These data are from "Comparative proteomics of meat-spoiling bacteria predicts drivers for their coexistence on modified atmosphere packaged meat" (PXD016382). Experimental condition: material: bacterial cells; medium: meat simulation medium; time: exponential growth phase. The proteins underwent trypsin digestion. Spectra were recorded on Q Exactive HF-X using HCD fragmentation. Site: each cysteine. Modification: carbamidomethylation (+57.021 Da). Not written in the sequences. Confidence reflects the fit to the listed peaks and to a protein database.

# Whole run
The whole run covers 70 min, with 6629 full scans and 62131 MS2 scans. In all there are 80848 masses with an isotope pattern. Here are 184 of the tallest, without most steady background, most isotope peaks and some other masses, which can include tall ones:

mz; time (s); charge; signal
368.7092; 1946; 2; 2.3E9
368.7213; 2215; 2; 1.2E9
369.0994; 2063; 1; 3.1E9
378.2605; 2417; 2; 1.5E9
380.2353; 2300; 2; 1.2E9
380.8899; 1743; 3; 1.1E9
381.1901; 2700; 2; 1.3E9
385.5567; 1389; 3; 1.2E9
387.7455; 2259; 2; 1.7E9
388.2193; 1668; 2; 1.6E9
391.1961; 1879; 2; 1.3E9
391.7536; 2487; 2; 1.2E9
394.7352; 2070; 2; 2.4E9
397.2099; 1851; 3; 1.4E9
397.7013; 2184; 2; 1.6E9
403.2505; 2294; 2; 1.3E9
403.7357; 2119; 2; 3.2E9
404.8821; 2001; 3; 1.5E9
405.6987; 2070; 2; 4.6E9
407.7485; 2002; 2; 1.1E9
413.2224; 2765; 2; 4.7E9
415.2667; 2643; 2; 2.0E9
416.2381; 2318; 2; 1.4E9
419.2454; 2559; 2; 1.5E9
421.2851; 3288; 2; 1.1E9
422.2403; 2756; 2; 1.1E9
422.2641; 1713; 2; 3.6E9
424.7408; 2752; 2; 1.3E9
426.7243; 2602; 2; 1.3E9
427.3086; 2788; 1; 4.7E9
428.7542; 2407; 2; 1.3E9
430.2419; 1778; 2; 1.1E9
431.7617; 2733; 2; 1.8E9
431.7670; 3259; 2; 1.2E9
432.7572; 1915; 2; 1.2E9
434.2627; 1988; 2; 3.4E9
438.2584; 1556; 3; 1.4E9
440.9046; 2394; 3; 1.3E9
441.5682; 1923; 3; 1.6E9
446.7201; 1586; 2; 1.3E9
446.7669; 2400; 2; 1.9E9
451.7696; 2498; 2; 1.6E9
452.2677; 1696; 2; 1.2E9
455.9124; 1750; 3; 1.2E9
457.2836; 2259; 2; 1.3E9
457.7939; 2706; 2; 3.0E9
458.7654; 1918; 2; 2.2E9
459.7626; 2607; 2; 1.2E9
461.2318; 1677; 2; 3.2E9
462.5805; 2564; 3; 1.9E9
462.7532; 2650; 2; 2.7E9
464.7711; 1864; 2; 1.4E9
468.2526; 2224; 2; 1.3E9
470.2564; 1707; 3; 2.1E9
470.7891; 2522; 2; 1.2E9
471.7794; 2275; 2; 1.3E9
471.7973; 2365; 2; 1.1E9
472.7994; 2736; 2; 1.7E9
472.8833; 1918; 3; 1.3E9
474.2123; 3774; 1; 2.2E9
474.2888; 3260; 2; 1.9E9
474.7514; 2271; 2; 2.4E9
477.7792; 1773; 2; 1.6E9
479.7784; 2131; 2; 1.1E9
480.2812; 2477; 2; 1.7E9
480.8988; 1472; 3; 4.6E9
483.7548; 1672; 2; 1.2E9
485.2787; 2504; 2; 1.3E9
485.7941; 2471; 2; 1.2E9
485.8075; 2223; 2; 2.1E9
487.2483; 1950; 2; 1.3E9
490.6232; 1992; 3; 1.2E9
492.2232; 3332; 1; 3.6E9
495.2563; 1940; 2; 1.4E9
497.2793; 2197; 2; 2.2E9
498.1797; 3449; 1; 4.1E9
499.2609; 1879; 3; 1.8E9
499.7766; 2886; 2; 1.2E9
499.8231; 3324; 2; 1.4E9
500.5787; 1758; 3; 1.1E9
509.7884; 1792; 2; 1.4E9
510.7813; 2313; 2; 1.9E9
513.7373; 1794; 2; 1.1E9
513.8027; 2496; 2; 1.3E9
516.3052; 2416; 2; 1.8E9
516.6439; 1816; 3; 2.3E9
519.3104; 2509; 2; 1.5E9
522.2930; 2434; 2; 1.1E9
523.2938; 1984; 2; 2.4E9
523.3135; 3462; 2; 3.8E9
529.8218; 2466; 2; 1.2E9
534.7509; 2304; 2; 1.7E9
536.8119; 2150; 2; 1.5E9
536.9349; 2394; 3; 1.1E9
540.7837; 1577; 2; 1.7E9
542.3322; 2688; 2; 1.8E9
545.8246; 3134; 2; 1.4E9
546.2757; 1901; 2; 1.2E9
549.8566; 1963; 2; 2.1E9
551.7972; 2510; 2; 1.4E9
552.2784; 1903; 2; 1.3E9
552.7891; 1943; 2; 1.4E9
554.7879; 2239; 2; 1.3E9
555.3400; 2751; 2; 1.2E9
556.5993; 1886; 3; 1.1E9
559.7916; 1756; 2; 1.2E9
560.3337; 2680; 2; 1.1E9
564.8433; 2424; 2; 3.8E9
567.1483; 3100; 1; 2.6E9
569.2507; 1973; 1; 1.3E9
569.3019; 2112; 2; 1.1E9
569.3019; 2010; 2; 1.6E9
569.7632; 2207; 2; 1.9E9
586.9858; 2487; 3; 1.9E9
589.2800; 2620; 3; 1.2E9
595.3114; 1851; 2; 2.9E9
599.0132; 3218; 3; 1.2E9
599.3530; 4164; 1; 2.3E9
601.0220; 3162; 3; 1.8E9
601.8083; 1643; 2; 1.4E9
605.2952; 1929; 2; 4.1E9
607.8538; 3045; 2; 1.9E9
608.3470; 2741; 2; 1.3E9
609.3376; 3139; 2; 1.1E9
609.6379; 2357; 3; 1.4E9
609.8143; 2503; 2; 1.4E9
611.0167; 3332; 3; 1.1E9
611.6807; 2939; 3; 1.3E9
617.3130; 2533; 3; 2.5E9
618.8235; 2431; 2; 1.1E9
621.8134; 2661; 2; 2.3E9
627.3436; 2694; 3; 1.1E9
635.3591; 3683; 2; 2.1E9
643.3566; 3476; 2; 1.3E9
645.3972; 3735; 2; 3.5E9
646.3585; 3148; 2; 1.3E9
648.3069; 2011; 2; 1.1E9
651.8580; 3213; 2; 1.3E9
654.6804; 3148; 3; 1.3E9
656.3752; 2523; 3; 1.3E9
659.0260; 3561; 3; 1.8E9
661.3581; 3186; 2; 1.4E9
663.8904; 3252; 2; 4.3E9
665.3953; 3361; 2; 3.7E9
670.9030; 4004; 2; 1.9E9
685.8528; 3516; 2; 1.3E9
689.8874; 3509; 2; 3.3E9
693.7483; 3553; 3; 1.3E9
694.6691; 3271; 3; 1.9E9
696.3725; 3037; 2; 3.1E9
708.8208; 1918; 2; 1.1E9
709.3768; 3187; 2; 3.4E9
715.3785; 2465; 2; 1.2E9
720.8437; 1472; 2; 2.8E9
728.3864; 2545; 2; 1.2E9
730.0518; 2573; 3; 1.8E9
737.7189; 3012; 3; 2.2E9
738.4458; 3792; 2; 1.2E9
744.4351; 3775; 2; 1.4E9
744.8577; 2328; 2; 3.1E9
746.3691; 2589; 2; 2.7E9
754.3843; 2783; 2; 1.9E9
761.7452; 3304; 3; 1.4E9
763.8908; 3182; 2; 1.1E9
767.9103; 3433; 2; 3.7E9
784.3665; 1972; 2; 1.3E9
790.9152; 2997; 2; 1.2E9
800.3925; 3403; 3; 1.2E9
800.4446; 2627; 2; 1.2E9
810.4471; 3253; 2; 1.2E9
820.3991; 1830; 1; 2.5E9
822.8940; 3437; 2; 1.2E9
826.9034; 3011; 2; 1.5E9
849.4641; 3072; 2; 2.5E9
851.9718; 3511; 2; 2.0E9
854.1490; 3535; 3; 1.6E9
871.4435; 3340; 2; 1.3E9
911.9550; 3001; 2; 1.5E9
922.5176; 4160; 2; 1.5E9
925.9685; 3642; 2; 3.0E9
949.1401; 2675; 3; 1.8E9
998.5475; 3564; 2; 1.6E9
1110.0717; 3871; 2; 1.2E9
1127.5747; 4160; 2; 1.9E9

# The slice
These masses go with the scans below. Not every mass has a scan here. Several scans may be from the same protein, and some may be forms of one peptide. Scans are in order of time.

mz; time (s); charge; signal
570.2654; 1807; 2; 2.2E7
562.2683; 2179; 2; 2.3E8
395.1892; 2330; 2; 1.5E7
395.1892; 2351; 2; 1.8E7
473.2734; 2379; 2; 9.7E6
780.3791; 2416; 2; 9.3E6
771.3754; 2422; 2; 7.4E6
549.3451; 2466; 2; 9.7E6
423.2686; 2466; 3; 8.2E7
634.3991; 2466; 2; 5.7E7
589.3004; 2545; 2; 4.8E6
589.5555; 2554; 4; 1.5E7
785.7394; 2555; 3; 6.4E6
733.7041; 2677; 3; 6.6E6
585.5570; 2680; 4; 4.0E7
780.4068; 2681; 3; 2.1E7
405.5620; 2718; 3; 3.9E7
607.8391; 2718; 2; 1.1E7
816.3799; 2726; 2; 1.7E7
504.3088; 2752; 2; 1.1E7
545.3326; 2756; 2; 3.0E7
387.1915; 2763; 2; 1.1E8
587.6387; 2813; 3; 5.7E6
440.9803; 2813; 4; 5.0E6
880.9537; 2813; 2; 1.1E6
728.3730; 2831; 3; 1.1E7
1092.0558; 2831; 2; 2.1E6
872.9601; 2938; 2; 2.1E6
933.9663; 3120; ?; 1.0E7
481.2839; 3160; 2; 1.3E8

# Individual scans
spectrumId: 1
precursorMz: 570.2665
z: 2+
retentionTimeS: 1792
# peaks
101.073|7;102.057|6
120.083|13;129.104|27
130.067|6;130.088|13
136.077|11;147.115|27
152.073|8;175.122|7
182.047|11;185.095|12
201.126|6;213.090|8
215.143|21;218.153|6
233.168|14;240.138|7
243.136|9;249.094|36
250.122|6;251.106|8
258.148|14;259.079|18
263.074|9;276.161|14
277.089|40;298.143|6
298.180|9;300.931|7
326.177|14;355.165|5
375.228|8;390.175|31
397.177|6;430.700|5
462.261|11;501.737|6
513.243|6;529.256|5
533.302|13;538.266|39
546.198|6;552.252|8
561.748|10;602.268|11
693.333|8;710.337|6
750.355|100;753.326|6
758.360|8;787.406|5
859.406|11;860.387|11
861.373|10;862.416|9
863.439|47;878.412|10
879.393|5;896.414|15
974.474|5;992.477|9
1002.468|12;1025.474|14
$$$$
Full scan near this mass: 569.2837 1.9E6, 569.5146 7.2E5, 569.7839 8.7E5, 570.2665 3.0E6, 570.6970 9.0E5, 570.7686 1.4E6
Fragment assignments: y1 +K = 147.115, y2 +E = 276.161, y3 +V = 375.228, y4 +S = 462.261, y5 +A = 533.302, y6 +C = 693.333, y7 +G = 750.355, y8 +I = 863.439, y9 +E = 992.477, b2 +M[Oxidation]E = 277.089, b3 +I = 390.175, y1-H2O = 129.104, y1-NH3 = 130.088, y2-H2O = 258.148, y9-H2O = 974.474, b2-CH4SO = 213.090, b2-H2O = 259.079, b3-CH4SO = 326.177, a2 = 249.094, precursor-CH4SO++ = 538.266, precursor-NH3++ = 561.748, internal EI-CO = 215.143, internal EI = 243.136, imm E = 102.057
Call: M[Oxidation]EIGCASVEK (prob. 0.99)
Protein: Cell shape-determining protein MreB (mreB, A0AAW9JX55)

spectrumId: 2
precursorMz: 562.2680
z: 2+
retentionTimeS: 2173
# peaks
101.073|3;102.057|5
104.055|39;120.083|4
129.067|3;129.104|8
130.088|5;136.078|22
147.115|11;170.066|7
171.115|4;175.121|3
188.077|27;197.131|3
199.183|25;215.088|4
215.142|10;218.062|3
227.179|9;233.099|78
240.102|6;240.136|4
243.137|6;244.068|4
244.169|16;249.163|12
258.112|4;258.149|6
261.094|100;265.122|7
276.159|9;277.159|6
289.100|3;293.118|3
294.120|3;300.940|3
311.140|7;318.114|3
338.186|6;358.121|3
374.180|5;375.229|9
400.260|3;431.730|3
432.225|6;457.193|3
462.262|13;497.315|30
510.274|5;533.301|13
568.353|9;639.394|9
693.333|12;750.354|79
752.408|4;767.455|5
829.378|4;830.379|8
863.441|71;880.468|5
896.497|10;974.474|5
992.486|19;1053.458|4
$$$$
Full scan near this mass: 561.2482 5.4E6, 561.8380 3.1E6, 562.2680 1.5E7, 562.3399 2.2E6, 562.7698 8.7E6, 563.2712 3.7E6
Relative to scan 1, this peptide measures about 16.00 Da lighter. The peaks in common include that scan's y2, y3, y4, y5, y6, y7, y8 and y9. Shifted by that mass: that scan's b2 to 261.094, b3 to 374.180.
Fragment assignments: y1 +K = 147.115, y2 +E = 276.159, y3 +V = 375.229, y4 +S = 462.262, y5 +A = 533.301, y6 +C = 693.333, y7 +G = 750.354, y8 +I = 863.441, y8++ = 432.225, y9 +E = 992.486, b2 +ME = 261.094, b3 +I = 374.180, y1-H2O = 129.104, y1-NH3 = 130.088, y2-H2O = 258.149, y9-H2O = 974.474, a2 = 233.099, internal IG = 171.115, internal EI-CO = 215.142, internal GC = 218.062, internal EI = 243.137, internal GCA = 289.100, imm E = 102.057, imm M = 104.055
Call: MEIGCASVEK (prob. 0.99)
Protein: Cell shape-determining protein MreB (mreB, A0AAW9JX55)
Apparently also in the isolation window: LIEQAAPPGVK, charge 2, m/z 561.84; its peaks: b2 = 227.179, y4 = 400.260, y5 = 497.315, y6 = 568.353, y7 = 639.394, y8 = 767.455, y9 = 896.497

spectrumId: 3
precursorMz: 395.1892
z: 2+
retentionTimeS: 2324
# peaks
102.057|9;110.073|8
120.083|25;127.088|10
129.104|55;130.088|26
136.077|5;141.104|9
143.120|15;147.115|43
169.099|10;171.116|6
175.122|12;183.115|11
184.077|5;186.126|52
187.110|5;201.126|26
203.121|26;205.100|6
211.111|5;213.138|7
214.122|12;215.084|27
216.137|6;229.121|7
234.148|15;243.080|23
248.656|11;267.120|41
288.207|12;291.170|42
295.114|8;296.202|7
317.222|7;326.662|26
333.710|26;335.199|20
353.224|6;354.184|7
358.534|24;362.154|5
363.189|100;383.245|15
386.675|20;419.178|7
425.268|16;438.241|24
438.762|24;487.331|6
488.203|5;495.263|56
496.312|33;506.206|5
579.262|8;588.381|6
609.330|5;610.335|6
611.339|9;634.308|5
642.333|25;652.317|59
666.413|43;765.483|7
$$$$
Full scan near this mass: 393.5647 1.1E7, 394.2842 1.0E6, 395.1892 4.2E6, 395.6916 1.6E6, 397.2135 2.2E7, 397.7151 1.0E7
Fragment assignments: y1 +K = 147.115, y2 +S = 234.148, y3 +G = 291.170, y4 +F = 438.241, y5 +G = 495.263, y6 +F = 642.333, b2 +M[Oxidation]F = 295.114, y1-H2O = 129.104, y1-NH3 = 130.088, y2-H2O = 216.137, y4-NH3++ = 211.111, b6-CH4SO = 579.262, a2 = 267.120, precursor-CH4SO++ = 363.189, precursor-NH3++ = 386.675, imm F = 120.083
Call: M[Oxidation]FGFGSK (prob. 0.99)
Protein: Cell shape-determining protein MreB (mreB, A0AAW9JX55)

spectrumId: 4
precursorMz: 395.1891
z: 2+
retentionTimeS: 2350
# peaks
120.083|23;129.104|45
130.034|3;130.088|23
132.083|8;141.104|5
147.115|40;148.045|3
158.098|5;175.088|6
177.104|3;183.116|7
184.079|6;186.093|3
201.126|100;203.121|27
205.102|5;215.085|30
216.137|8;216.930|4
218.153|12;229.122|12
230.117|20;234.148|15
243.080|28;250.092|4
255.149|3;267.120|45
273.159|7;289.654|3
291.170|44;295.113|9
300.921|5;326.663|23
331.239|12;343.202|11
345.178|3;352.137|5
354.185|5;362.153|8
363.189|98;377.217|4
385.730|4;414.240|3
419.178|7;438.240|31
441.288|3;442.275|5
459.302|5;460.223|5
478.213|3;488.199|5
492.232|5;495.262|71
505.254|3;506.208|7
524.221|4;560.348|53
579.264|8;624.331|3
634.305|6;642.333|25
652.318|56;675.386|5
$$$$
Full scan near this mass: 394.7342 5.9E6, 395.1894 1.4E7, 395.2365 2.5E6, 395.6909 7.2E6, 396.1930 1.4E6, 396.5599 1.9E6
Same precursor as scan 3 and at about the same time. Shared peaks include that scan's b2, y1, y2, y3, y4, y5 and y6.
Fragment assignments: y1 +K = 147.115, y2 +S = 234.148, y3 +G = 291.170, y4 +F = 438.240, y5 +G = 495.262, y6 +F = 642.333, b2 +M[Oxidation]F = 295.113, b3 +G = 352.137, y1-H2O = 129.104, y1-NH3 = 130.088, y2-H2O = 216.137, y3-H2O = 273.159, b5-CH4SO = 492.232, b6-CH4SO = 579.264, a2 = 267.120, precursor-CH4SO++ = 363.189, imm F = 120.083
Call: M[Oxidation]FGFGSK (prob. 0.99)
Protein: Cell shape-determining protein MreB (mreB, A0AAW9JX55)

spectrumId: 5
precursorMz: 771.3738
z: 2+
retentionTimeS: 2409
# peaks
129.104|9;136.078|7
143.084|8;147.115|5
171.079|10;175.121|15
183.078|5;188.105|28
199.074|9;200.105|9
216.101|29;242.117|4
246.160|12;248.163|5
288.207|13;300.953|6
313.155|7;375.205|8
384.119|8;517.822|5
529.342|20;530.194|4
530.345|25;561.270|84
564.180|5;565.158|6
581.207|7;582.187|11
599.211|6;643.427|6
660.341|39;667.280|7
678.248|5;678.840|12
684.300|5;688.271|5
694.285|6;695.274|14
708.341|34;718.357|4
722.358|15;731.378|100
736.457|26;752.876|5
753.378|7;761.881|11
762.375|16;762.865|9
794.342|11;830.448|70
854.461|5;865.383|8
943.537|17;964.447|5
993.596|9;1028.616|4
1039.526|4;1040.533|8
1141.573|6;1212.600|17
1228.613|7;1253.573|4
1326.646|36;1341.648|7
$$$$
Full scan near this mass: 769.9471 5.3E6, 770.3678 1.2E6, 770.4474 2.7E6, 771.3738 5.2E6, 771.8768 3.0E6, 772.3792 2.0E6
Fragment assignments: y1 +R = 175.121, y2 +A = 246.160, y3 +E = 375.205, y5 +GE = 561.270, y6 +V = 660.341, y7 +A = 731.378, y8 +V = 830.448, y9 +I = 943.537, y12 +N[Ammonia-loss]GD = 1212.600, y13 +N = 1326.646, b2 +NT = 216.101, b6 = 599.211, b2-NH3 = 199.074, b6-H2O = 581.207, b6-NH3 = 582.187, b7-H2O = 694.285, b7-NH3 = 695.274, b8-NH3 = 794.342, b9-NH3 = 865.383, b10-NH3 = 964.447, a2 = 188.105, precursor-H2O++ = 762.375, precursor-NH3++ = 762.865, internal NN[Ammonia-loss]GD = 384.119
Call: NTNN[Ammonia-loss]GDIVAVGEEAR (prob. 0.65); else NTN[Ammonia-loss]NGDIVAVGEEAR (prob. 0.10)
Protein: Cell shape-determining protein MreB (mreB, A0AAW9JX55), if the peptide is right

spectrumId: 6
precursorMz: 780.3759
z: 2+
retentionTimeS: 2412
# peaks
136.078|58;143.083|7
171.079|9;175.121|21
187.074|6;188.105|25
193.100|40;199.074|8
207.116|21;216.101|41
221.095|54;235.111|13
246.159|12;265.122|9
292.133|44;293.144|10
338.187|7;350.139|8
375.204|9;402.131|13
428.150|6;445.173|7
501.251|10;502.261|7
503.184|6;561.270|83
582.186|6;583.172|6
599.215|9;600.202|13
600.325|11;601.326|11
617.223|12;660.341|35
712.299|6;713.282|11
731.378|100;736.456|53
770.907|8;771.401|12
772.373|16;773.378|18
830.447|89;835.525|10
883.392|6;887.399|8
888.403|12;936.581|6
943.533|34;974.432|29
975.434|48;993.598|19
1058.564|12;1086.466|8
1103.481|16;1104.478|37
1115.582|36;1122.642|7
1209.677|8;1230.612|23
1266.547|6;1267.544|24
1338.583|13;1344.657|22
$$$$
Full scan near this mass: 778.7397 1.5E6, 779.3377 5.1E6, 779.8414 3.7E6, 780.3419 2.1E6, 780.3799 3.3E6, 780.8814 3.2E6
Fragment assignments: y1 +R = 175.121, y2 +A = 246.159, y3 +E = 375.204, y5 +GE = 561.270, y6 +V = 660.341, y7 +A = 731.378, y8 +V = 830.447, y9 +I = 943.533, y10 +D = 1058.564, y11 +G = 1115.582, y12 +N[Deamidated] = 1230.612, y13 +N = 1344.657, b2 +NT = 216.101, b4 +NN[Deamidated] = 445.173, b6 +GD = 617.223, b2-NH3 = 199.074, b4-NH3 = 428.150, b6-H2O = 599.215, b6-NH3 = 600.202, b7-H2O = 712.299, b7-NH3 = 713.282, b9-NH3 = 883.392, a2 = 188.105, internal GE = 187.074, internal NN[Deamidated]GD = 402.131
Call: NTNN[Deamidated]GDIVAVGEEAR (prob. 0.99)
Protein: Cell shape-determining protein MreB (mreB, A0AAW9JX55)

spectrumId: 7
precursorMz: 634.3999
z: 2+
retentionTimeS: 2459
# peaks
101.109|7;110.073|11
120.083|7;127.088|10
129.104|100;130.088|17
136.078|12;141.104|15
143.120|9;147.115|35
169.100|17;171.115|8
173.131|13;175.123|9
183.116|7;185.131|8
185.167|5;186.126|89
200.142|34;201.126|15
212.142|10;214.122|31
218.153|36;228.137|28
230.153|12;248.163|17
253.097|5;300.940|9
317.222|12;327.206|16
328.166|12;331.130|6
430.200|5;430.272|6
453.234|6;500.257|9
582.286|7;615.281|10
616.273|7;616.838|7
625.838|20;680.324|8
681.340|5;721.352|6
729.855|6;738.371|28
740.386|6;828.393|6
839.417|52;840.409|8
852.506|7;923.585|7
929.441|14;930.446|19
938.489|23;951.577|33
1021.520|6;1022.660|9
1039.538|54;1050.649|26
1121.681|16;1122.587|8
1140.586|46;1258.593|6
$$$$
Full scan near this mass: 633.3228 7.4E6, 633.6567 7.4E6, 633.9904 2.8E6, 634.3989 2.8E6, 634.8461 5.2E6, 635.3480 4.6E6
Fragment assignments: y1 +K = 147.115, y2 +A = 218.153, y3 +V = 317.222, b2 +GI = 171.115, b8 = 852.506, b9 +V = 951.577, b10 +V = 1050.649, b11 +A = 1121.681, y1-H2O = 129.104, y1-NH3 = 130.088, y2-H2O = 200.142, y2-NH3 = 201.126, a2 = 143.120, a9 = 923.585, imm K = 101.109
Call: GIVLREPSVVAK (prob. 0.90)
Protein: Cell shape-determining protein MreB (mreB, A0AAW9JX55)
Apparently also in the isolation window: NVNLVTDNVTNVDHDTK, charge 3, m/z 633.32; its peaks: b2 = 214.122, y2 = 248.163, b3 = 328.166, y4 = 500.257, y5 = 615.281, y7 = 828.393, y8 = 929.441

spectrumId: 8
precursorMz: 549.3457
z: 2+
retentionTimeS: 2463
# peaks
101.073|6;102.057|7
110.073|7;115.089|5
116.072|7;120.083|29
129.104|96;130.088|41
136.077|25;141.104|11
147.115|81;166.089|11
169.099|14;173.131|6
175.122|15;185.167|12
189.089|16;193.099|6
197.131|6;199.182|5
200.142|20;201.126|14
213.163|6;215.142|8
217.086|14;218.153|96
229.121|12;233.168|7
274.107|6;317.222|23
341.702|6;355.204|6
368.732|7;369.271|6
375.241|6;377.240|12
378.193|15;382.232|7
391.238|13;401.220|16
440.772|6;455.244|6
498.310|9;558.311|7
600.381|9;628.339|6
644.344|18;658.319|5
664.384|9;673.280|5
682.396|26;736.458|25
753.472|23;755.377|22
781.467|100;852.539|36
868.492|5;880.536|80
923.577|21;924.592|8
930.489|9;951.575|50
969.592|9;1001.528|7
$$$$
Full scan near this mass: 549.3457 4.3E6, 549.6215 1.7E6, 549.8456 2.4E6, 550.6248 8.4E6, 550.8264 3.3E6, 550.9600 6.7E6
Against scan 7, this peptide measures about 170.11 Da lighter. The two peak together, so the shorter may have broken off the longer in the ion source. The peaks in common include scan 7's y1, y2 and y3. Moved by the same mass: that scan's b8 to 682.396 (b6 here), b9 to 781.467 (b7 here), b10 to 880.536 (b8 here), b11 to 951.575 (b9 here).
Fragment assignments: y1 +K = 147.115, y2 +A = 218.153, y3 +V = 317.222, y6 +PSV = 600.381, b2 +VL = 213.163, b4 +RE = 498.310, b6 +PS = 682.396, b6++ = 341.702, b7 +V = 781.467, b7++ = 391.238, b8 +V = 880.536, b8++ = 440.772, b9 +A = 951.575, y1-H2O = 129.104, y1-NH3 = 130.088, y2-H2O = 200.142, y2-NH3 = 201.126, y8-NH3 = 868.492, b6-H2O = 664.384, b7-H2O++ = 382.232, a2 = 185.167, a7 = 753.472, a8 = 852.539, a9 = 923.577, imm E = 102.057
Call: VLREPSVVAK (prob. 0.99)
Protein: Cell shape-determining protein MreB (mreB, A0AAW9JX55)

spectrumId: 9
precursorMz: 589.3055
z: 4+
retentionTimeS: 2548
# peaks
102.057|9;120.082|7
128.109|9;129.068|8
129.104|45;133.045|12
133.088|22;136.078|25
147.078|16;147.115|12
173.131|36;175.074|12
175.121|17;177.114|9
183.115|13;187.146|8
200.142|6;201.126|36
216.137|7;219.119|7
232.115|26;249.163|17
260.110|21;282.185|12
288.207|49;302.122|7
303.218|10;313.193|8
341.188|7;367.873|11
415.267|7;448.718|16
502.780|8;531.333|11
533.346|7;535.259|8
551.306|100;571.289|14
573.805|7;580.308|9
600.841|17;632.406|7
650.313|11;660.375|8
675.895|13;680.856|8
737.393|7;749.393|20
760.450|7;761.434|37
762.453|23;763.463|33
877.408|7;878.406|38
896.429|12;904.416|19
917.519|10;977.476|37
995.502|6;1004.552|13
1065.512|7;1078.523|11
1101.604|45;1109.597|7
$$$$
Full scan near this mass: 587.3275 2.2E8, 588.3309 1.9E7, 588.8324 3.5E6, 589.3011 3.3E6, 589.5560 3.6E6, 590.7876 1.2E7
Fragment assignments: y1 +R = 175.121, y2 +K = 303.218, y4 +VE = 531.333, y5 +E = 660.375, y8 +GVT = 917.519, y9 +S = 1004.552, y9++ = 502.780, y10 +P = 1101.604, y10++ = 551.306, y10+++ = 367.873, y11++ +V = 600.841, y12++ +C = 680.856, internal SKP = 313.193, internal VPSG = 341.188, imm E = 102.057, imm C(cam) = 133.045, imm Y = 136.078
Call: TSSKPYVMVCVPSGVTEVEKR isolated at M+1 (prob. 0.90)
Protein: a variant or close relative of Cell shape-determining protein MreB (mreB, A0AAW9JX55)

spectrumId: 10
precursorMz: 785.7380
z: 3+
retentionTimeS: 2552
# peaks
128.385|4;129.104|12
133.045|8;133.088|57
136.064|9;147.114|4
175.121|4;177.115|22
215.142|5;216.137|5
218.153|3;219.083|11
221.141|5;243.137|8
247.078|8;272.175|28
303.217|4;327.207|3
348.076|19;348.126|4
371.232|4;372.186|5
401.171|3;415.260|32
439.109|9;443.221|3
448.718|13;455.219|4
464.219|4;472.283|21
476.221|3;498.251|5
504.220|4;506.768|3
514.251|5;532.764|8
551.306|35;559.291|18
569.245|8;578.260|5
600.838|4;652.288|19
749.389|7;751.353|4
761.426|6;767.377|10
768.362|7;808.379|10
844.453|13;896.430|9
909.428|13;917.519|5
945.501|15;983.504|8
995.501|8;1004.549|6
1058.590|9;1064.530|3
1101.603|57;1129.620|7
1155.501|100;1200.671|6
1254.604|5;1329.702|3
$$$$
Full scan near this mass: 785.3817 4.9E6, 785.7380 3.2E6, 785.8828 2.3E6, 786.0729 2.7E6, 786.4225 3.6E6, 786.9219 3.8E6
Fragment assignments: y1 +R = 175.121, y2 +K = 303.217, y6 = 761.426, y8 +GV = 917.519, y9 +S = 1004.549, y10 +P = 1101.603, y10++ = 551.306, y11 +V = 1200.671, y11++ = 600.838, y17++ = 983.504, b7 = 749.389, b8 +M[Oxidation] = 896.430, b8++ = 448.718, b9 +V = 995.501, b9++ = 498.251, b11 +CV = 1254.604, imm C(cam) = 133.045
Call: SSSKPYVM[Oxidation]VCVPSGVTEVEKR (prob. 0.99)
Protein: Cell shape-determining protein MreB (mreB, A0AAW9JX55)

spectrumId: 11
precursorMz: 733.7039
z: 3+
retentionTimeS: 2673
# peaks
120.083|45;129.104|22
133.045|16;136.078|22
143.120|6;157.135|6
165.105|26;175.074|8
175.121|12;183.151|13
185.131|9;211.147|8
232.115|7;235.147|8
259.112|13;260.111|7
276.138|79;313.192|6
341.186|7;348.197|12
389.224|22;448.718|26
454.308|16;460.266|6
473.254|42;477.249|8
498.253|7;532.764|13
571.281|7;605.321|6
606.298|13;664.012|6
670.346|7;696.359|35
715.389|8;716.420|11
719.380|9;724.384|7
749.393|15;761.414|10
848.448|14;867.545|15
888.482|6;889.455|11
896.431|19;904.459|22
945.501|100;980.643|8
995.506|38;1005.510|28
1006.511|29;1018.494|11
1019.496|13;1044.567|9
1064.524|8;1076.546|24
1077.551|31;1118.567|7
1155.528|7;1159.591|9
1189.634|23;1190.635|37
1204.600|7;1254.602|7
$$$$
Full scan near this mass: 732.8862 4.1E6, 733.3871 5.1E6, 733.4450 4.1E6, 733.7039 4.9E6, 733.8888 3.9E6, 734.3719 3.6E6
Against scan 10, this peptide measures about 156.10 Da lighter. Shared peaks include that scan's b7, b8, b8++, b9, b9++ and b11. Shifted by that mass, divided by the ion's charge: that scan's y6 to 605.321 (y5 here), y8 to 761.414 (y7 here), y9 to 848.448 (y8 here), y10 to 945.501 (y9 here), y10++ to 473.254 (y9++ here).
Fragment assignments: y5 = 605.321, y7 +GV = 761.414, y8 +S = 848.448, y9 +P = 945.501, y9++ = 473.254, y10 +V = 1044.567, y11 +C = 1204.600, b2 +SS = 175.074, b7 = 749.393, b8 +M[Oxidation] = 896.431, b8++ = 448.718, b9 +V = 995.506, b9++ = 498.253, b10 +C = 1155.528, b11 +V = 1254.602, y1-H2O = 129.104, b19-NH3++ = 1018.494, internal SKP = 313.192, internal VPSG = 341.186, internal KPY = 389.224, internal PSGVTE = 571.281, imm C(cam) = 133.045, imm Y = 136.078
Call: SSSKPYVM[Oxidation]VCVPSGVTEVEK (prob. 0.90)
Protein: Cell shape-determining protein MreB (mreB, A0AAW9JX55)

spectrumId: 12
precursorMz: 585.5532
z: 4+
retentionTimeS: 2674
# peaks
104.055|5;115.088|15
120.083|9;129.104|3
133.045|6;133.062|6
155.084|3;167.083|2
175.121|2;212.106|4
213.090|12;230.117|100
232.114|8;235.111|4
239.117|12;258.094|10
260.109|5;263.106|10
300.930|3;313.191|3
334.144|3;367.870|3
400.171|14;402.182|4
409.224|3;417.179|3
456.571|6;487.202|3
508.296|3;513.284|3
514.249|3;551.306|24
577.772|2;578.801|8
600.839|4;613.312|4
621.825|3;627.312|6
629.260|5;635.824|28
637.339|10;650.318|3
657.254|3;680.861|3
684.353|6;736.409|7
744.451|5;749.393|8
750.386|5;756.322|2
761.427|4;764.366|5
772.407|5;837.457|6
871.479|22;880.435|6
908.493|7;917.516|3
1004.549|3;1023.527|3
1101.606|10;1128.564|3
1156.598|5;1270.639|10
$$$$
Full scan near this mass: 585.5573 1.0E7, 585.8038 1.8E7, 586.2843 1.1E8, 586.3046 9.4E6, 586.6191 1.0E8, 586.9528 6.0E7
Against scan 10, the neutral mass is about 16.01 Da lighter. Recurring here: that scan's b7, y1, y6, y8, y9, y10, y10++ and y11++. Moved by the same mass: scan 10's b8 to 880.435.
Fragment assignments: y1 +R = 175.121, y6 = 761.427, y8 +GV = 917.516, y9 +S = 1004.549, y10 +P = 1101.606, y10++ = 551.306, y10+++ = 367.870, y11++ +V = 600.839, y12++ +C = 680.861, b6 = 650.318, b7 +V = 749.393, b8 +M = 880.435, imm M = 104.055, imm C(cam) = 133.045
Call: SSSKPYVMVCVPSGVTEVEKR (prob. 0.90)
Protein: Cell shape-determining protein MreB (mreB, A0AAW9JX55)
Apparently also in the isolation window: FDATVEVAYR, charge 2, m/z 585.80; its peaks: b2 = 263.106, b3 = 334.144, y3 = 409.224, y4 = 508.296, y5 = 637.339, y6 = 736.409, y7 = 837.457, y8 = 908.493, y9 = 1023.527

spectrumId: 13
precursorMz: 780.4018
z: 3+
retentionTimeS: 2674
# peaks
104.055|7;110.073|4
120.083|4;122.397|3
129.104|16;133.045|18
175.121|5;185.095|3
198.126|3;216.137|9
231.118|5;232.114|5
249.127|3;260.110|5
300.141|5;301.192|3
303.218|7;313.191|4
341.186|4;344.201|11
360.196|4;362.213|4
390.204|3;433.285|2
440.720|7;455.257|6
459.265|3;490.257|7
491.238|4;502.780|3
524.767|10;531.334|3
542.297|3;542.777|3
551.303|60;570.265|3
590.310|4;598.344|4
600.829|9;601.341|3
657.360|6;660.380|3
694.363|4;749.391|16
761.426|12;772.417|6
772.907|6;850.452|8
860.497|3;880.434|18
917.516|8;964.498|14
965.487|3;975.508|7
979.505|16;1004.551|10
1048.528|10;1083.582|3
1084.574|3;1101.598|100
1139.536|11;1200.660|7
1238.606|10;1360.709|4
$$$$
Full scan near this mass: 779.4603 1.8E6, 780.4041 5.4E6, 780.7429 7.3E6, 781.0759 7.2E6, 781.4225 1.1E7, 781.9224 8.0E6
The same neutral mass as scan 12, at another charge and at about the same time. Shared peaks include scan 12's b7, b8, y1, y6, y8, y9, y10 and y10++.
Fragment assignments: y1 +R = 175.121, y2 +K = 303.218, y4 +VE = 531.334, y5 +E = 660.380, y6 +T = 761.426, y7 +V = 860.497, y8 +G = 917.516, y8++ = 459.265, y9 +S = 1004.551, y9++ = 502.780, y10 +P = 1101.598, y10++ = 551.303, y11 +V = 1200.660, y12 +C = 1360.709, y17++ = 975.508, b4 = 390.204, b7 +PYV = 749.391, b8 +M = 880.434, b8++ = 440.720, b9 +V = 979.505, b9++ = 490.257, b10 +C = 1139.536, b10++ = 570.265, b11 +V = 1238.606, y10-H2O = 1083.582, y10-NH3 = 1084.574, y10-H2O++ = 542.297, internal PS = 185.095, internal SK-H2O = 198.126, internal SK = 216.137, internal VM = 231.118, internal VC-CO = 232.114, internal VC = 260.110, internal SKP = 313.191, internal VPSG = 341.186, internal PYV = 360.196, internal PYVM = 491.238, internal PYVMV = 590.310, imm M = 104.055, imm C(cam) = 133.045
Call: SSSKPYVMVCVPSGVTEVEKR (prob. 0.90)
Protein: Cell shape-determining protein MreB (mreB, A0AAW9JX55)

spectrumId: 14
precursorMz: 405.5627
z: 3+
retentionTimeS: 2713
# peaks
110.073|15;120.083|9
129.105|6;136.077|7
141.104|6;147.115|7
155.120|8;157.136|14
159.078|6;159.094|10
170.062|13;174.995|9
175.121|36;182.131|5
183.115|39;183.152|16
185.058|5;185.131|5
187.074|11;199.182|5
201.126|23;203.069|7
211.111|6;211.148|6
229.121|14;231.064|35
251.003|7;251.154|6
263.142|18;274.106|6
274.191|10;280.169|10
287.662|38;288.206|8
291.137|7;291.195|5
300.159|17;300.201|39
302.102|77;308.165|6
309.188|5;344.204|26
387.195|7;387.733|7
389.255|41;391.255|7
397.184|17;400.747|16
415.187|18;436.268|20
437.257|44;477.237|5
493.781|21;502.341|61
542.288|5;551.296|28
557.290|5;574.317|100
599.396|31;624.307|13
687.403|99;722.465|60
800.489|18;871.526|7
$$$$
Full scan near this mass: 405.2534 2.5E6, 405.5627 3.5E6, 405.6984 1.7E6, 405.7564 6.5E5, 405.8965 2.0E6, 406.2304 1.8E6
Fragment assignments: y1 +R = 175.121, y2 +V = 274.191, y3 +Y = 437.257, y4 +H = 574.317, y4++ = 287.662, y5 +I = 687.403, y5++ = 344.204, y6 +I = 800.489, y6++ = 400.747, y7 +A = 871.526, y7++ = 436.268, y8++ +D = 493.781, y9++ +D = 551.296, b2 +LD = 229.121, b4 +DA = 415.187, y4-NH3 = 557.290, y9-H2O++ = 542.288, b2-H2O = 211.111, a2 = 201.126, a4 = 387.195, internal AI-CO = 157.136, internal DA-CO = 159.078, internal AI = 185.131, internal DA = 187.074, internal DD-CO = 203.069, internal DD = 231.064, internal IH = 251.154, internal YV = 263.142, internal DAI = 300.159, internal DDA = 302.102, imm H = 110.073, imm Y = 136.077
Call: LDDAIIHYVR (prob. 0.99)
Protein: Cell shape-determining protein MreB (mreB, A0AAW9JX55)

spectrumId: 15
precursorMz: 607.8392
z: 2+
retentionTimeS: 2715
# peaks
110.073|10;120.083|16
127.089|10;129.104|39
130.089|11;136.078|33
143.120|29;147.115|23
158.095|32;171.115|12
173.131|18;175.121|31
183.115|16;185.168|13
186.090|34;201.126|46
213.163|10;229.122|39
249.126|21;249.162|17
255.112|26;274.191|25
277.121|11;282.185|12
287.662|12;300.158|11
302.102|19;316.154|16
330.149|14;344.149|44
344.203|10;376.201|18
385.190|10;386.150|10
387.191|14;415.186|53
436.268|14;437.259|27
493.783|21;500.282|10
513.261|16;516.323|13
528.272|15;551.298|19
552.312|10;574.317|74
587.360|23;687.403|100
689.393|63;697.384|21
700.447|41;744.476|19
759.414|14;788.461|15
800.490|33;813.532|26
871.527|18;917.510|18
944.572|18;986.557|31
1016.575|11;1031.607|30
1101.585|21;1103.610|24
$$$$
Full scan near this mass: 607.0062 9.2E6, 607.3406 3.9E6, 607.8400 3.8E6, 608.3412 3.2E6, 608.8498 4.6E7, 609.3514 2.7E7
Same neutral mass as scan 14, at another charge and at about the same time. Shared peaks include that scan's y4, y5, y5++, y6, y7, y7++, y8++ and y9++.
Fragment assignments: y1 +R = 175.121, y2 +V = 274.191, y3 +Y = 437.259, y4 +H = 574.317, y5 +I = 687.403, y5++ = 344.203, y6 +I = 800.490, y7 +A = 871.527, y7++ = 436.268, y8 +D = 986.557, y8++ = 493.783, y9 +D = 1101.585, y9++ = 551.298, b2 +LD = 229.122, b3 +D = 344.149, b4 +A = 415.186, b5 +I = 528.272, y1-NH3 = 158.095, a2 = 201.126, a3 = 316.154, a4 = 387.191, a5 = 500.282, internal DAI = 300.158, internal DDA = 302.102, imm H = 110.073, imm Y = 136.078
Call: LDDAIIHYVR (prob. 0.99)
Protein: Cell shape-determining protein MreB (mreB, A0AAW9JX55)

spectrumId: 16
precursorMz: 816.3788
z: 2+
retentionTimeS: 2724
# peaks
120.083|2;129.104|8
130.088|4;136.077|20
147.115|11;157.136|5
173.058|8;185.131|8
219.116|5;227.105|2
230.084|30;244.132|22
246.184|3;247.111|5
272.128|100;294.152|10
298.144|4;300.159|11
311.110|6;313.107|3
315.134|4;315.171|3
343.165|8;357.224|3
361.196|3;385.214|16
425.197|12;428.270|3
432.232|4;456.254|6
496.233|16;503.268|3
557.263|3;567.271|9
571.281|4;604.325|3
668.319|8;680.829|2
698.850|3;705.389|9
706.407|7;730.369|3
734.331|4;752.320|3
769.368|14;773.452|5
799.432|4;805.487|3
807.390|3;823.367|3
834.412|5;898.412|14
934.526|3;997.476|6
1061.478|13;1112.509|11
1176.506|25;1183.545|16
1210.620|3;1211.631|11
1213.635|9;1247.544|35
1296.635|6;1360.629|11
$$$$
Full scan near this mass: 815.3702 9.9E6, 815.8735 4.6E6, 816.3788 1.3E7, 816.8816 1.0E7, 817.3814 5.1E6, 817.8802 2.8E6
Fragment assignments: y1 +K = 147.115, y2 +M[Oxidation] = 294.152, y3 +M = 425.197, y4 +A = 496.233, y5 +A = 567.271, y6 +T = 668.319, y7 +T = 769.368, y8 +E = 898.412, y9 +Y = 1061.478, y10 +D = 1176.506, y11 +A = 1247.544, y12 +I = 1360.629, b2 +DG = 173.058, b3 +V = 272.128, b4 +I = 385.214, b5 +A = 456.254, b6 +D = 571.281, y1-H2O = 129.104, y1-NH3 = 130.088, y3-CH4SO = 361.196, y4-CH4SO = 432.232, y5-CH4SO = 503.268, y6-CH4SO = 604.325, y8-CH4SO = 834.412, y9-CH4SO = 997.476, y10-CH4SO = 1112.509, y11-CH4SO = 1183.545, y12-CH4SO = 1296.635, a3 = 244.132, internal IA-CO = 157.136, internal IA = 185.131, internal IAD = 300.159, imm Y = 136.077
Call: DGVIADYETTAAMM[Oxidation]K (prob. 0.95)
Protein: Cell shape-determining protein MreB (mreB, A0AAW9JX55)

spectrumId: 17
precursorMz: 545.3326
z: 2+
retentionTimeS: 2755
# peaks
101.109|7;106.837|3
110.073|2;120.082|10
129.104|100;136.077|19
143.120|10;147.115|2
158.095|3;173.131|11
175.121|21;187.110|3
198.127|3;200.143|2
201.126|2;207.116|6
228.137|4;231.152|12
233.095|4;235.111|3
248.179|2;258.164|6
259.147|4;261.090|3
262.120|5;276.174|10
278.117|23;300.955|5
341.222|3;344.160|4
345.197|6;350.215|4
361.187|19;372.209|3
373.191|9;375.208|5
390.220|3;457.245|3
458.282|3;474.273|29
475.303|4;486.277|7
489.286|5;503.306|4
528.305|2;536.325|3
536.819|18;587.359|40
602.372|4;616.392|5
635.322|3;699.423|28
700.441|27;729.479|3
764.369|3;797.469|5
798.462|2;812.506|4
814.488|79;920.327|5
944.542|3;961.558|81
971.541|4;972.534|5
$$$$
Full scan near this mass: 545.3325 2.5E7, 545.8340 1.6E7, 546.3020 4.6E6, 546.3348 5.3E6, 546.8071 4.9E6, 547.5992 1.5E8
Fragment assignments: y1 +R = 175.121, y3 +GE = 361.187, y4 +I = 474.273, y5 +L = 587.359, y6 +L = 700.441, y7 +N = 814.488, y8 +F = 961.558, b2 +KF = 276.174, b3 +N = 390.220, b4 +L = 503.306, b5 +L = 616.392, b6 +I = 729.479, y1-NH3 = 158.095, y3-NH3 = 344.160, y4-NH3 = 457.245, y7-NH3 = 797.469, y8-NH3 = 944.542, b2-H2O = 258.164, b2-NH3 = 259.147, b3-H2O = 372.209, b3-NH3 = 373.191, b4-NH3 = 486.277, a1 = 101.109, a2 = 248.179, precursor-H2O++ = 536.325, precursor-NH3++ = 536.819, internal NL-CO = 200.143, internal NL = 228.137, internal FN = 262.120, internal NLL = 341.222, internal FNL = 375.208, imm F = 120.082
Call: KFNLLIGER (prob. 0.99)
Protein: Cell shape-determining protein MreB (mreB, A0AAW9JX55)
Apparently also in the isolation window: YNLPITVNR, charge 2, m/z 545.31; its peaks: b2 = 278.117, y4 = 489.286, y5 = 602.372, y6 = 699.423, y7 = 812.506

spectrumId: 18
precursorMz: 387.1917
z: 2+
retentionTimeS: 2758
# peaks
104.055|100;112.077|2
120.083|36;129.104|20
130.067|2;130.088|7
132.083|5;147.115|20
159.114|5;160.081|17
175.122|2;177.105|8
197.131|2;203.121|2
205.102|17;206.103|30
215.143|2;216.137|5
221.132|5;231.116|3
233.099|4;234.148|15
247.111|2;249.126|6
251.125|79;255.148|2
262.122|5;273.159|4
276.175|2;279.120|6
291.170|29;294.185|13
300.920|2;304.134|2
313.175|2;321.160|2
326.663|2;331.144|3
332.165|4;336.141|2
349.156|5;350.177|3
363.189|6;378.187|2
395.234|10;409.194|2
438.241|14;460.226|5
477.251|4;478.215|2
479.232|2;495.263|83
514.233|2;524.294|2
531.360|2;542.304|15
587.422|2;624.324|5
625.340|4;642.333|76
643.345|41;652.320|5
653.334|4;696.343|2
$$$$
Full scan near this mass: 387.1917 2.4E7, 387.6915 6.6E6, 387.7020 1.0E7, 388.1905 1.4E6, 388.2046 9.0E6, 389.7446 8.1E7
Against scan 4, this peptide measures about 15.99 Da lighter. The peaks in common include scan 4's y1, y2, y3, y4, y5 and y6. Moved by the same mass: that scan's b2 to 279.120, b3 to 336.141.
Fragment assignments: y1 +K = 147.115, y2 +S = 234.148, y3 +G = 291.170, y4 +F = 438.241, y5 +G = 495.263, y6 +F = 642.333, b2 +MF = 279.120, b3 +G = 336.141, y1-H2O = 129.104, y1-NH3 = 130.088, y2-H2O = 216.137, y3-H2O = 273.159, y5-H2O = 477.251, y6-H2O = 624.324, a2 = 251.125, precursor-H2O++ = 378.187, internal FG-CO = 177.105, internal FG = 205.102, internal GFG = 262.122, internal GFGS = 349.156, internal FGFG = 409.194, imm M = 104.055, imm F = 120.083
Call: MFGFGSK (prob. 0.99)
Protein: Cell shape-determining protein MreB (mreB, A0AAW9JX55)

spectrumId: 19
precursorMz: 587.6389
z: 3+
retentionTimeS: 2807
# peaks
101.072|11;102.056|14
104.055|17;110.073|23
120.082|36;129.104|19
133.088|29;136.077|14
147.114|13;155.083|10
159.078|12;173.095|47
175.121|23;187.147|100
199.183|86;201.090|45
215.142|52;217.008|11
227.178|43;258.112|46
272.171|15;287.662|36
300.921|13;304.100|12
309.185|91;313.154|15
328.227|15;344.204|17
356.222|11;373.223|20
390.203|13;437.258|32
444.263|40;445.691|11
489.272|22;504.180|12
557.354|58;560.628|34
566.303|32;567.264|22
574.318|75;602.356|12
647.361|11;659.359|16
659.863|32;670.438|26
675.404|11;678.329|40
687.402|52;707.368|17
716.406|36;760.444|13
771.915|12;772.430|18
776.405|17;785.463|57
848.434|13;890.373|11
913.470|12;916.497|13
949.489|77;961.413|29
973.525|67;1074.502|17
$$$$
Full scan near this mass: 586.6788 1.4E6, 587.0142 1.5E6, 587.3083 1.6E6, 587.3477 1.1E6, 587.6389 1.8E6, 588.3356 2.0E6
Relative to scan 14, this peptide measures about 546.23 Da heavier. Recurring here: that scan's y1, y3, y4, y4++, y5 and y5++. Shifted by that mass: scan 14's b4 to 961.413 (b9 here).
Fragment assignments: y1 +R = 175.121, y3 +YV = 437.258, y4 +H = 574.318, y4++ = 287.662, y5 +I = 687.402, y5++ = 344.204, y13++ = 771.915, b8 = 890.373, b8++ = 445.691, b9 +A = 961.413, b10 +I = 1074.502, b2-CH4SO = 155.083, precursor-CH4SO+++ = 566.303, imm M = 104.055, imm H = 110.073, imm Y = 136.077
Call: M[Oxidation]AGDRLDDAIIHYVR (prob. 0.99)
Protein: Cell shape-determining protein MreB (mreB, A0AAW9JX55)
Apparently also in the isolation window: AEGMDILATPR, charge 2, m/z 587.31; its peaks: b2 = 201.090, b3 = 258.112, y3 = 373.223, y4 = 444.263, b5 = 504.180, y6 = 670.438, y7 = 785.463, y9 = 973.525

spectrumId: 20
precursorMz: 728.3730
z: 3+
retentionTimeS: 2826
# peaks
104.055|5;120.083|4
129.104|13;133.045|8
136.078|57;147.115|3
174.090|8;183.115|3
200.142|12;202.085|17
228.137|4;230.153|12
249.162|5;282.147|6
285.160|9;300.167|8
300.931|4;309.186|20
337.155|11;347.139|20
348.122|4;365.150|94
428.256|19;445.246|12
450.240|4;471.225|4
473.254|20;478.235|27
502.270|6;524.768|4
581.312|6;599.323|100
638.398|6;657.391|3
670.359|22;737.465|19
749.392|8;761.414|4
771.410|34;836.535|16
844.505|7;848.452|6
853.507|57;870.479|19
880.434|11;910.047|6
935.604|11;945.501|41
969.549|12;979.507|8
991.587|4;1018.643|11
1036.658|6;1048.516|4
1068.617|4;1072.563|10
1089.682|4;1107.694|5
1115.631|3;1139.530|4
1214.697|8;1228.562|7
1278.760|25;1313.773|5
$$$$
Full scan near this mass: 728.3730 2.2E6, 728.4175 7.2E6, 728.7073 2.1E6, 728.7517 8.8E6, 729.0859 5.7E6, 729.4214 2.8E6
Against scan 11, the neutral mass is about 15.99 Da lighter. Recurring here: that scan's b7, y7, y8, y9 and y9++. Shifted by that mass: scan 11's b8 to 880.434, b9 to 979.507, b10 to 1139.530.
Fragment assignments: y1 +K = 147.115, y7 = 761.414, y8 +S = 848.452, y9 +P = 945.501, y9++ = 473.254, b7 = 749.392, b8 +M = 880.434, b9 +V = 979.507, b10 +C = 1139.530, y1-H2O = 129.104, imm M = 104.055, imm C(cam) = 133.045, imm Y = 136.078
Call: SSSKPYVMVCVPSGVTEVEK (prob. 0.90)
Protein: Cell shape-determining protein MreB (mreB, A0AAW9JX55)

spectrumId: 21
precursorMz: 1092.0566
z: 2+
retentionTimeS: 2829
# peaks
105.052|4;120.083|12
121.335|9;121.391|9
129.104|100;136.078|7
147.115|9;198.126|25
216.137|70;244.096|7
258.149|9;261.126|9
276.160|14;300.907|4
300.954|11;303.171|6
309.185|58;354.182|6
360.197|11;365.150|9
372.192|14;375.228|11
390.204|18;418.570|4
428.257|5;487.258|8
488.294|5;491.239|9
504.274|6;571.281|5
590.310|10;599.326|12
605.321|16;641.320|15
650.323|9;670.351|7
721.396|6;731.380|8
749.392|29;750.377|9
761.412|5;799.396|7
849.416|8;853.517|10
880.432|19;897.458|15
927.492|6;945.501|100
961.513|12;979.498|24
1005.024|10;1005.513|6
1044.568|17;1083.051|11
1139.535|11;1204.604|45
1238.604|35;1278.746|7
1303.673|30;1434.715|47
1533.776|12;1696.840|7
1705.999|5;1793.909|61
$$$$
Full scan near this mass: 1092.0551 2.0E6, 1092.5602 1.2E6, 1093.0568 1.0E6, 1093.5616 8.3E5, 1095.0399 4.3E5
Same neutral mass as scan 20, in a different charge state and at about the same time. Recurring here: scan 20's b7, b8, b9, b10, y1, y7 and y9.
Fragment assignments: y1 +K = 147.115, y2 +E = 276.160, y3 +V = 375.228, y4 +E = 504.274, y5 +T = 605.321, y7 +GV = 761.412, y9 +PS = 945.501, y10 +V = 1044.568, y11 +C = 1204.604, y12 +V = 1303.673, y13 +M = 1434.715, y14 +V = 1533.776, y15 +Y = 1696.840, y16 +P = 1793.909, y16++ = 897.458, y17++ +K = 961.513, y18++ +S = 1005.024, b4 = 390.204, b5 +P = 487.258, b6 +Y = 650.323, b7 +V = 749.392, b8 +M = 880.432, b9 +V = 979.498, b10 +C = 1139.535, b11 +V = 1238.604, y1-H2O = 129.104, y2-H2O = 258.149, y9-H2O = 927.492, b3-H2O = 244.096, b4-H2O = 372.192, b7-H2O = 731.380, a7 = 721.396, precursor-H2O++ = 1083.051, internal SK-H2O = 198.126, internal SK = 216.137, internal PY = 261.126, internal SSK = 303.171, internal PYV = 360.197, internal KPYV = 488.294, internal PYVM = 491.239, internal PSGVTE = 571.281, internal PYVMV = 590.310, imm Y = 136.078
Call: SSSKPYVMVCVPSGVTEVEK (prob. 0.99)
Protein: Cell shape-determining protein MreB (mreB, A0AAW9JX55)

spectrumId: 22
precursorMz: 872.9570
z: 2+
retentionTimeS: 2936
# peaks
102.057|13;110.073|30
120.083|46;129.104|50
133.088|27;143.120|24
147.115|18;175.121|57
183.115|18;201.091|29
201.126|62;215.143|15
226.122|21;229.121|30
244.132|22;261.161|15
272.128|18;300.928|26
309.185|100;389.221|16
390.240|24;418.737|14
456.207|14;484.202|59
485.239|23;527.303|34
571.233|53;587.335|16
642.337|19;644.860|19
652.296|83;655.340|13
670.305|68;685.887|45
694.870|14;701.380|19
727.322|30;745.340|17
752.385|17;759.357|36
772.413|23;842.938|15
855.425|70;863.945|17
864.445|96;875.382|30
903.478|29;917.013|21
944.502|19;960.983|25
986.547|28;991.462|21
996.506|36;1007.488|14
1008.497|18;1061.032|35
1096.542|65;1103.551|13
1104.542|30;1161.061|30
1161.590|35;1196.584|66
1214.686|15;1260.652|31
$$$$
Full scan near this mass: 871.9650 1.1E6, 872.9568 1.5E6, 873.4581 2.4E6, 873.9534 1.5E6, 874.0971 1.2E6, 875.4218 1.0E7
Compared with scan 15, this peptide measures about 530.24 Da heavier. Shared peaks include scan 15's y1 and y8. Shifted by that mass: that scan's b2 to 759.357 (b7 here).
Fragment assignments: y1 +R = 175.121, y8 = 986.547, y11++ +RLD = 685.887, b7 = 759.357, precursor-H2O++ = 863.945, precursor-NH3++ = 864.445, imm H = 110.073
Call: MAGDRLDDAIIHYVR (prob. 0.60)
Protein: Cell shape-determining protein MreB (mreB, A0AAW9JX55), if the peptide is right

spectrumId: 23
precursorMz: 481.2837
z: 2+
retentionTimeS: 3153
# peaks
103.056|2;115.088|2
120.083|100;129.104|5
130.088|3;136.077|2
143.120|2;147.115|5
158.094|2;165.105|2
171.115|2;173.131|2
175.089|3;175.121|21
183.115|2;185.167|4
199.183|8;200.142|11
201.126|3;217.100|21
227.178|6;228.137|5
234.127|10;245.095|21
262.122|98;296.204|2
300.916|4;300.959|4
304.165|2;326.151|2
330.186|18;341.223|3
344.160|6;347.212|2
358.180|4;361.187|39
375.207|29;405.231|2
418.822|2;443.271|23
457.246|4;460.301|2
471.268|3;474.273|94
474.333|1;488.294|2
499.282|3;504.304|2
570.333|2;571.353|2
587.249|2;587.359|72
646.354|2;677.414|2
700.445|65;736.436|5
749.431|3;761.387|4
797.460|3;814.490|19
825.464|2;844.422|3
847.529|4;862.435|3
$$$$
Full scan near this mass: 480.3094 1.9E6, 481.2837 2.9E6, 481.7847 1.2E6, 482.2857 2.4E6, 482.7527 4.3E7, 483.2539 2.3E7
Against scan 17, the neutral mass is about 128.10 Da lighter. The peaks in common include that scan's y1, y3, y4, y5, y6 and y7. Shifted by that mass: scan 17's b3 to 262.122 (b2 here), b4 to 375.207 (b3 here), b5 to 488.294 (b4 here).
Fragment assignments: y1 +R = 175.121, y2 +E = 304.165, y3 +G = 361.187, y4 +I = 474.273, y5 +L = 587.359, y6 +L = 700.445, y7 +N = 814.490, b2 +FN = 262.122, b3 +L = 375.207, b4 +L = 488.294, y1-NH3 = 158.094, y3-NH3 = 344.160, y4-NH3 = 457.246, y5-NH3 = 570.333, y7-NH3 = 797.460, b2-NH3 = 245.095, b3-NH3 = 358.180, b4-NH3 = 471.268, a2 = 234.127, a3 = 347.212, a4 = 460.301, internal IG-CO = 143.120, internal IG = 171.115, internal LL-CO = 199.183, internal NL-CO = 200.142, internal LL = 227.178, internal NL = 228.137, internal NLL = 341.223, imm F = 120.083
Call: FNLLIGER (prob. 0.99)
Protein: Cell shape-determining protein MreB (mreB, A0AAW9JX55)

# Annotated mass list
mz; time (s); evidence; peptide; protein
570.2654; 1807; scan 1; M[Oxidation]EIGCASVEK; mreB
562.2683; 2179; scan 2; MEIGCASVEK; mreB
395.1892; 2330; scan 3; M[Oxidation]FGFGSK; mreB
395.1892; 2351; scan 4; M[Oxidation]FGFGSK; mreB
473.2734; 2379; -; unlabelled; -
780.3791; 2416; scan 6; NTNN[Deamidated]GDIVAVGEEAR; mreB
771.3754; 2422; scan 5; NTNN[Ammonia-loss]GDIVAVGEEAR (uncertain); mreB, if the peptide is right
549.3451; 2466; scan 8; VLREPSVVAK; mreB
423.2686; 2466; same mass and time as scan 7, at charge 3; GIVLREPSVVAK; mreB
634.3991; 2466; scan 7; GIVLREPSVVAK; mreB
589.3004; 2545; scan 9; TSSKPYVMVCVPSGVTEVEKR isolated at M+1; a variant or close relative of mreB
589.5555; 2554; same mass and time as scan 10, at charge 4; SSSKPYVM[Oxidation]VCVPSGVTEVEKR; mreB
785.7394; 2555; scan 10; SSSKPYVM[Oxidation]VCVPSGVTEVEKR; mreB
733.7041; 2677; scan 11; SSSKPYVM[Oxidation]VCVPSGVTEVEK; mreB
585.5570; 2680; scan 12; SSSKPYVMVCVPSGVTEVEKR; mreB
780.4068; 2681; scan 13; SSSKPYVMVCVPSGVTEVEKR; mreB
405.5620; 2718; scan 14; LDDAIIHYVR; mreB
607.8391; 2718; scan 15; LDDAIIHYVR; mreB
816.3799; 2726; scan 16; DGVIADYETTAAMM[Oxidation]K; mreB
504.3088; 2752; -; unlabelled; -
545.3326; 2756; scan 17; KFNLLIGER; mreB
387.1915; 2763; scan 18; MFGFGSK; mreB
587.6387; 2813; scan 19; M[Oxidation]AGDRLDDAIIHYVR; mreB
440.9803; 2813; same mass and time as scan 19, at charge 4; M[Oxidation]AGDRLDDAIIHYVR; mreB
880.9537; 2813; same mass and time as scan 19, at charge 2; M[Oxidation]AGDRLDDAIIHYVR; mreB
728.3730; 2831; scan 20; SSSKPYVMVCVPSGVTEVEK; mreB
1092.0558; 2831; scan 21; SSSKPYVMVCVPSGVTEVEK; mreB
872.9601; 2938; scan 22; MAGDRLDDAIIHYVR (uncertain); mreB, if the peptide is right
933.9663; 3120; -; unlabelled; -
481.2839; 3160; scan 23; FNLLIGER; mreB

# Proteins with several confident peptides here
- Scans 1, 2, 3, 4, 6, 7, 8, 9, 10, 11, 12, 13, 14, 15, 16, 17, 18, 19, 20, 21 and 23: 13 peptides of Cell shape-determining protein MreB (mreB, A0AAW9JX55) or of its close relatives. Scans 5 and 22 may belong here too.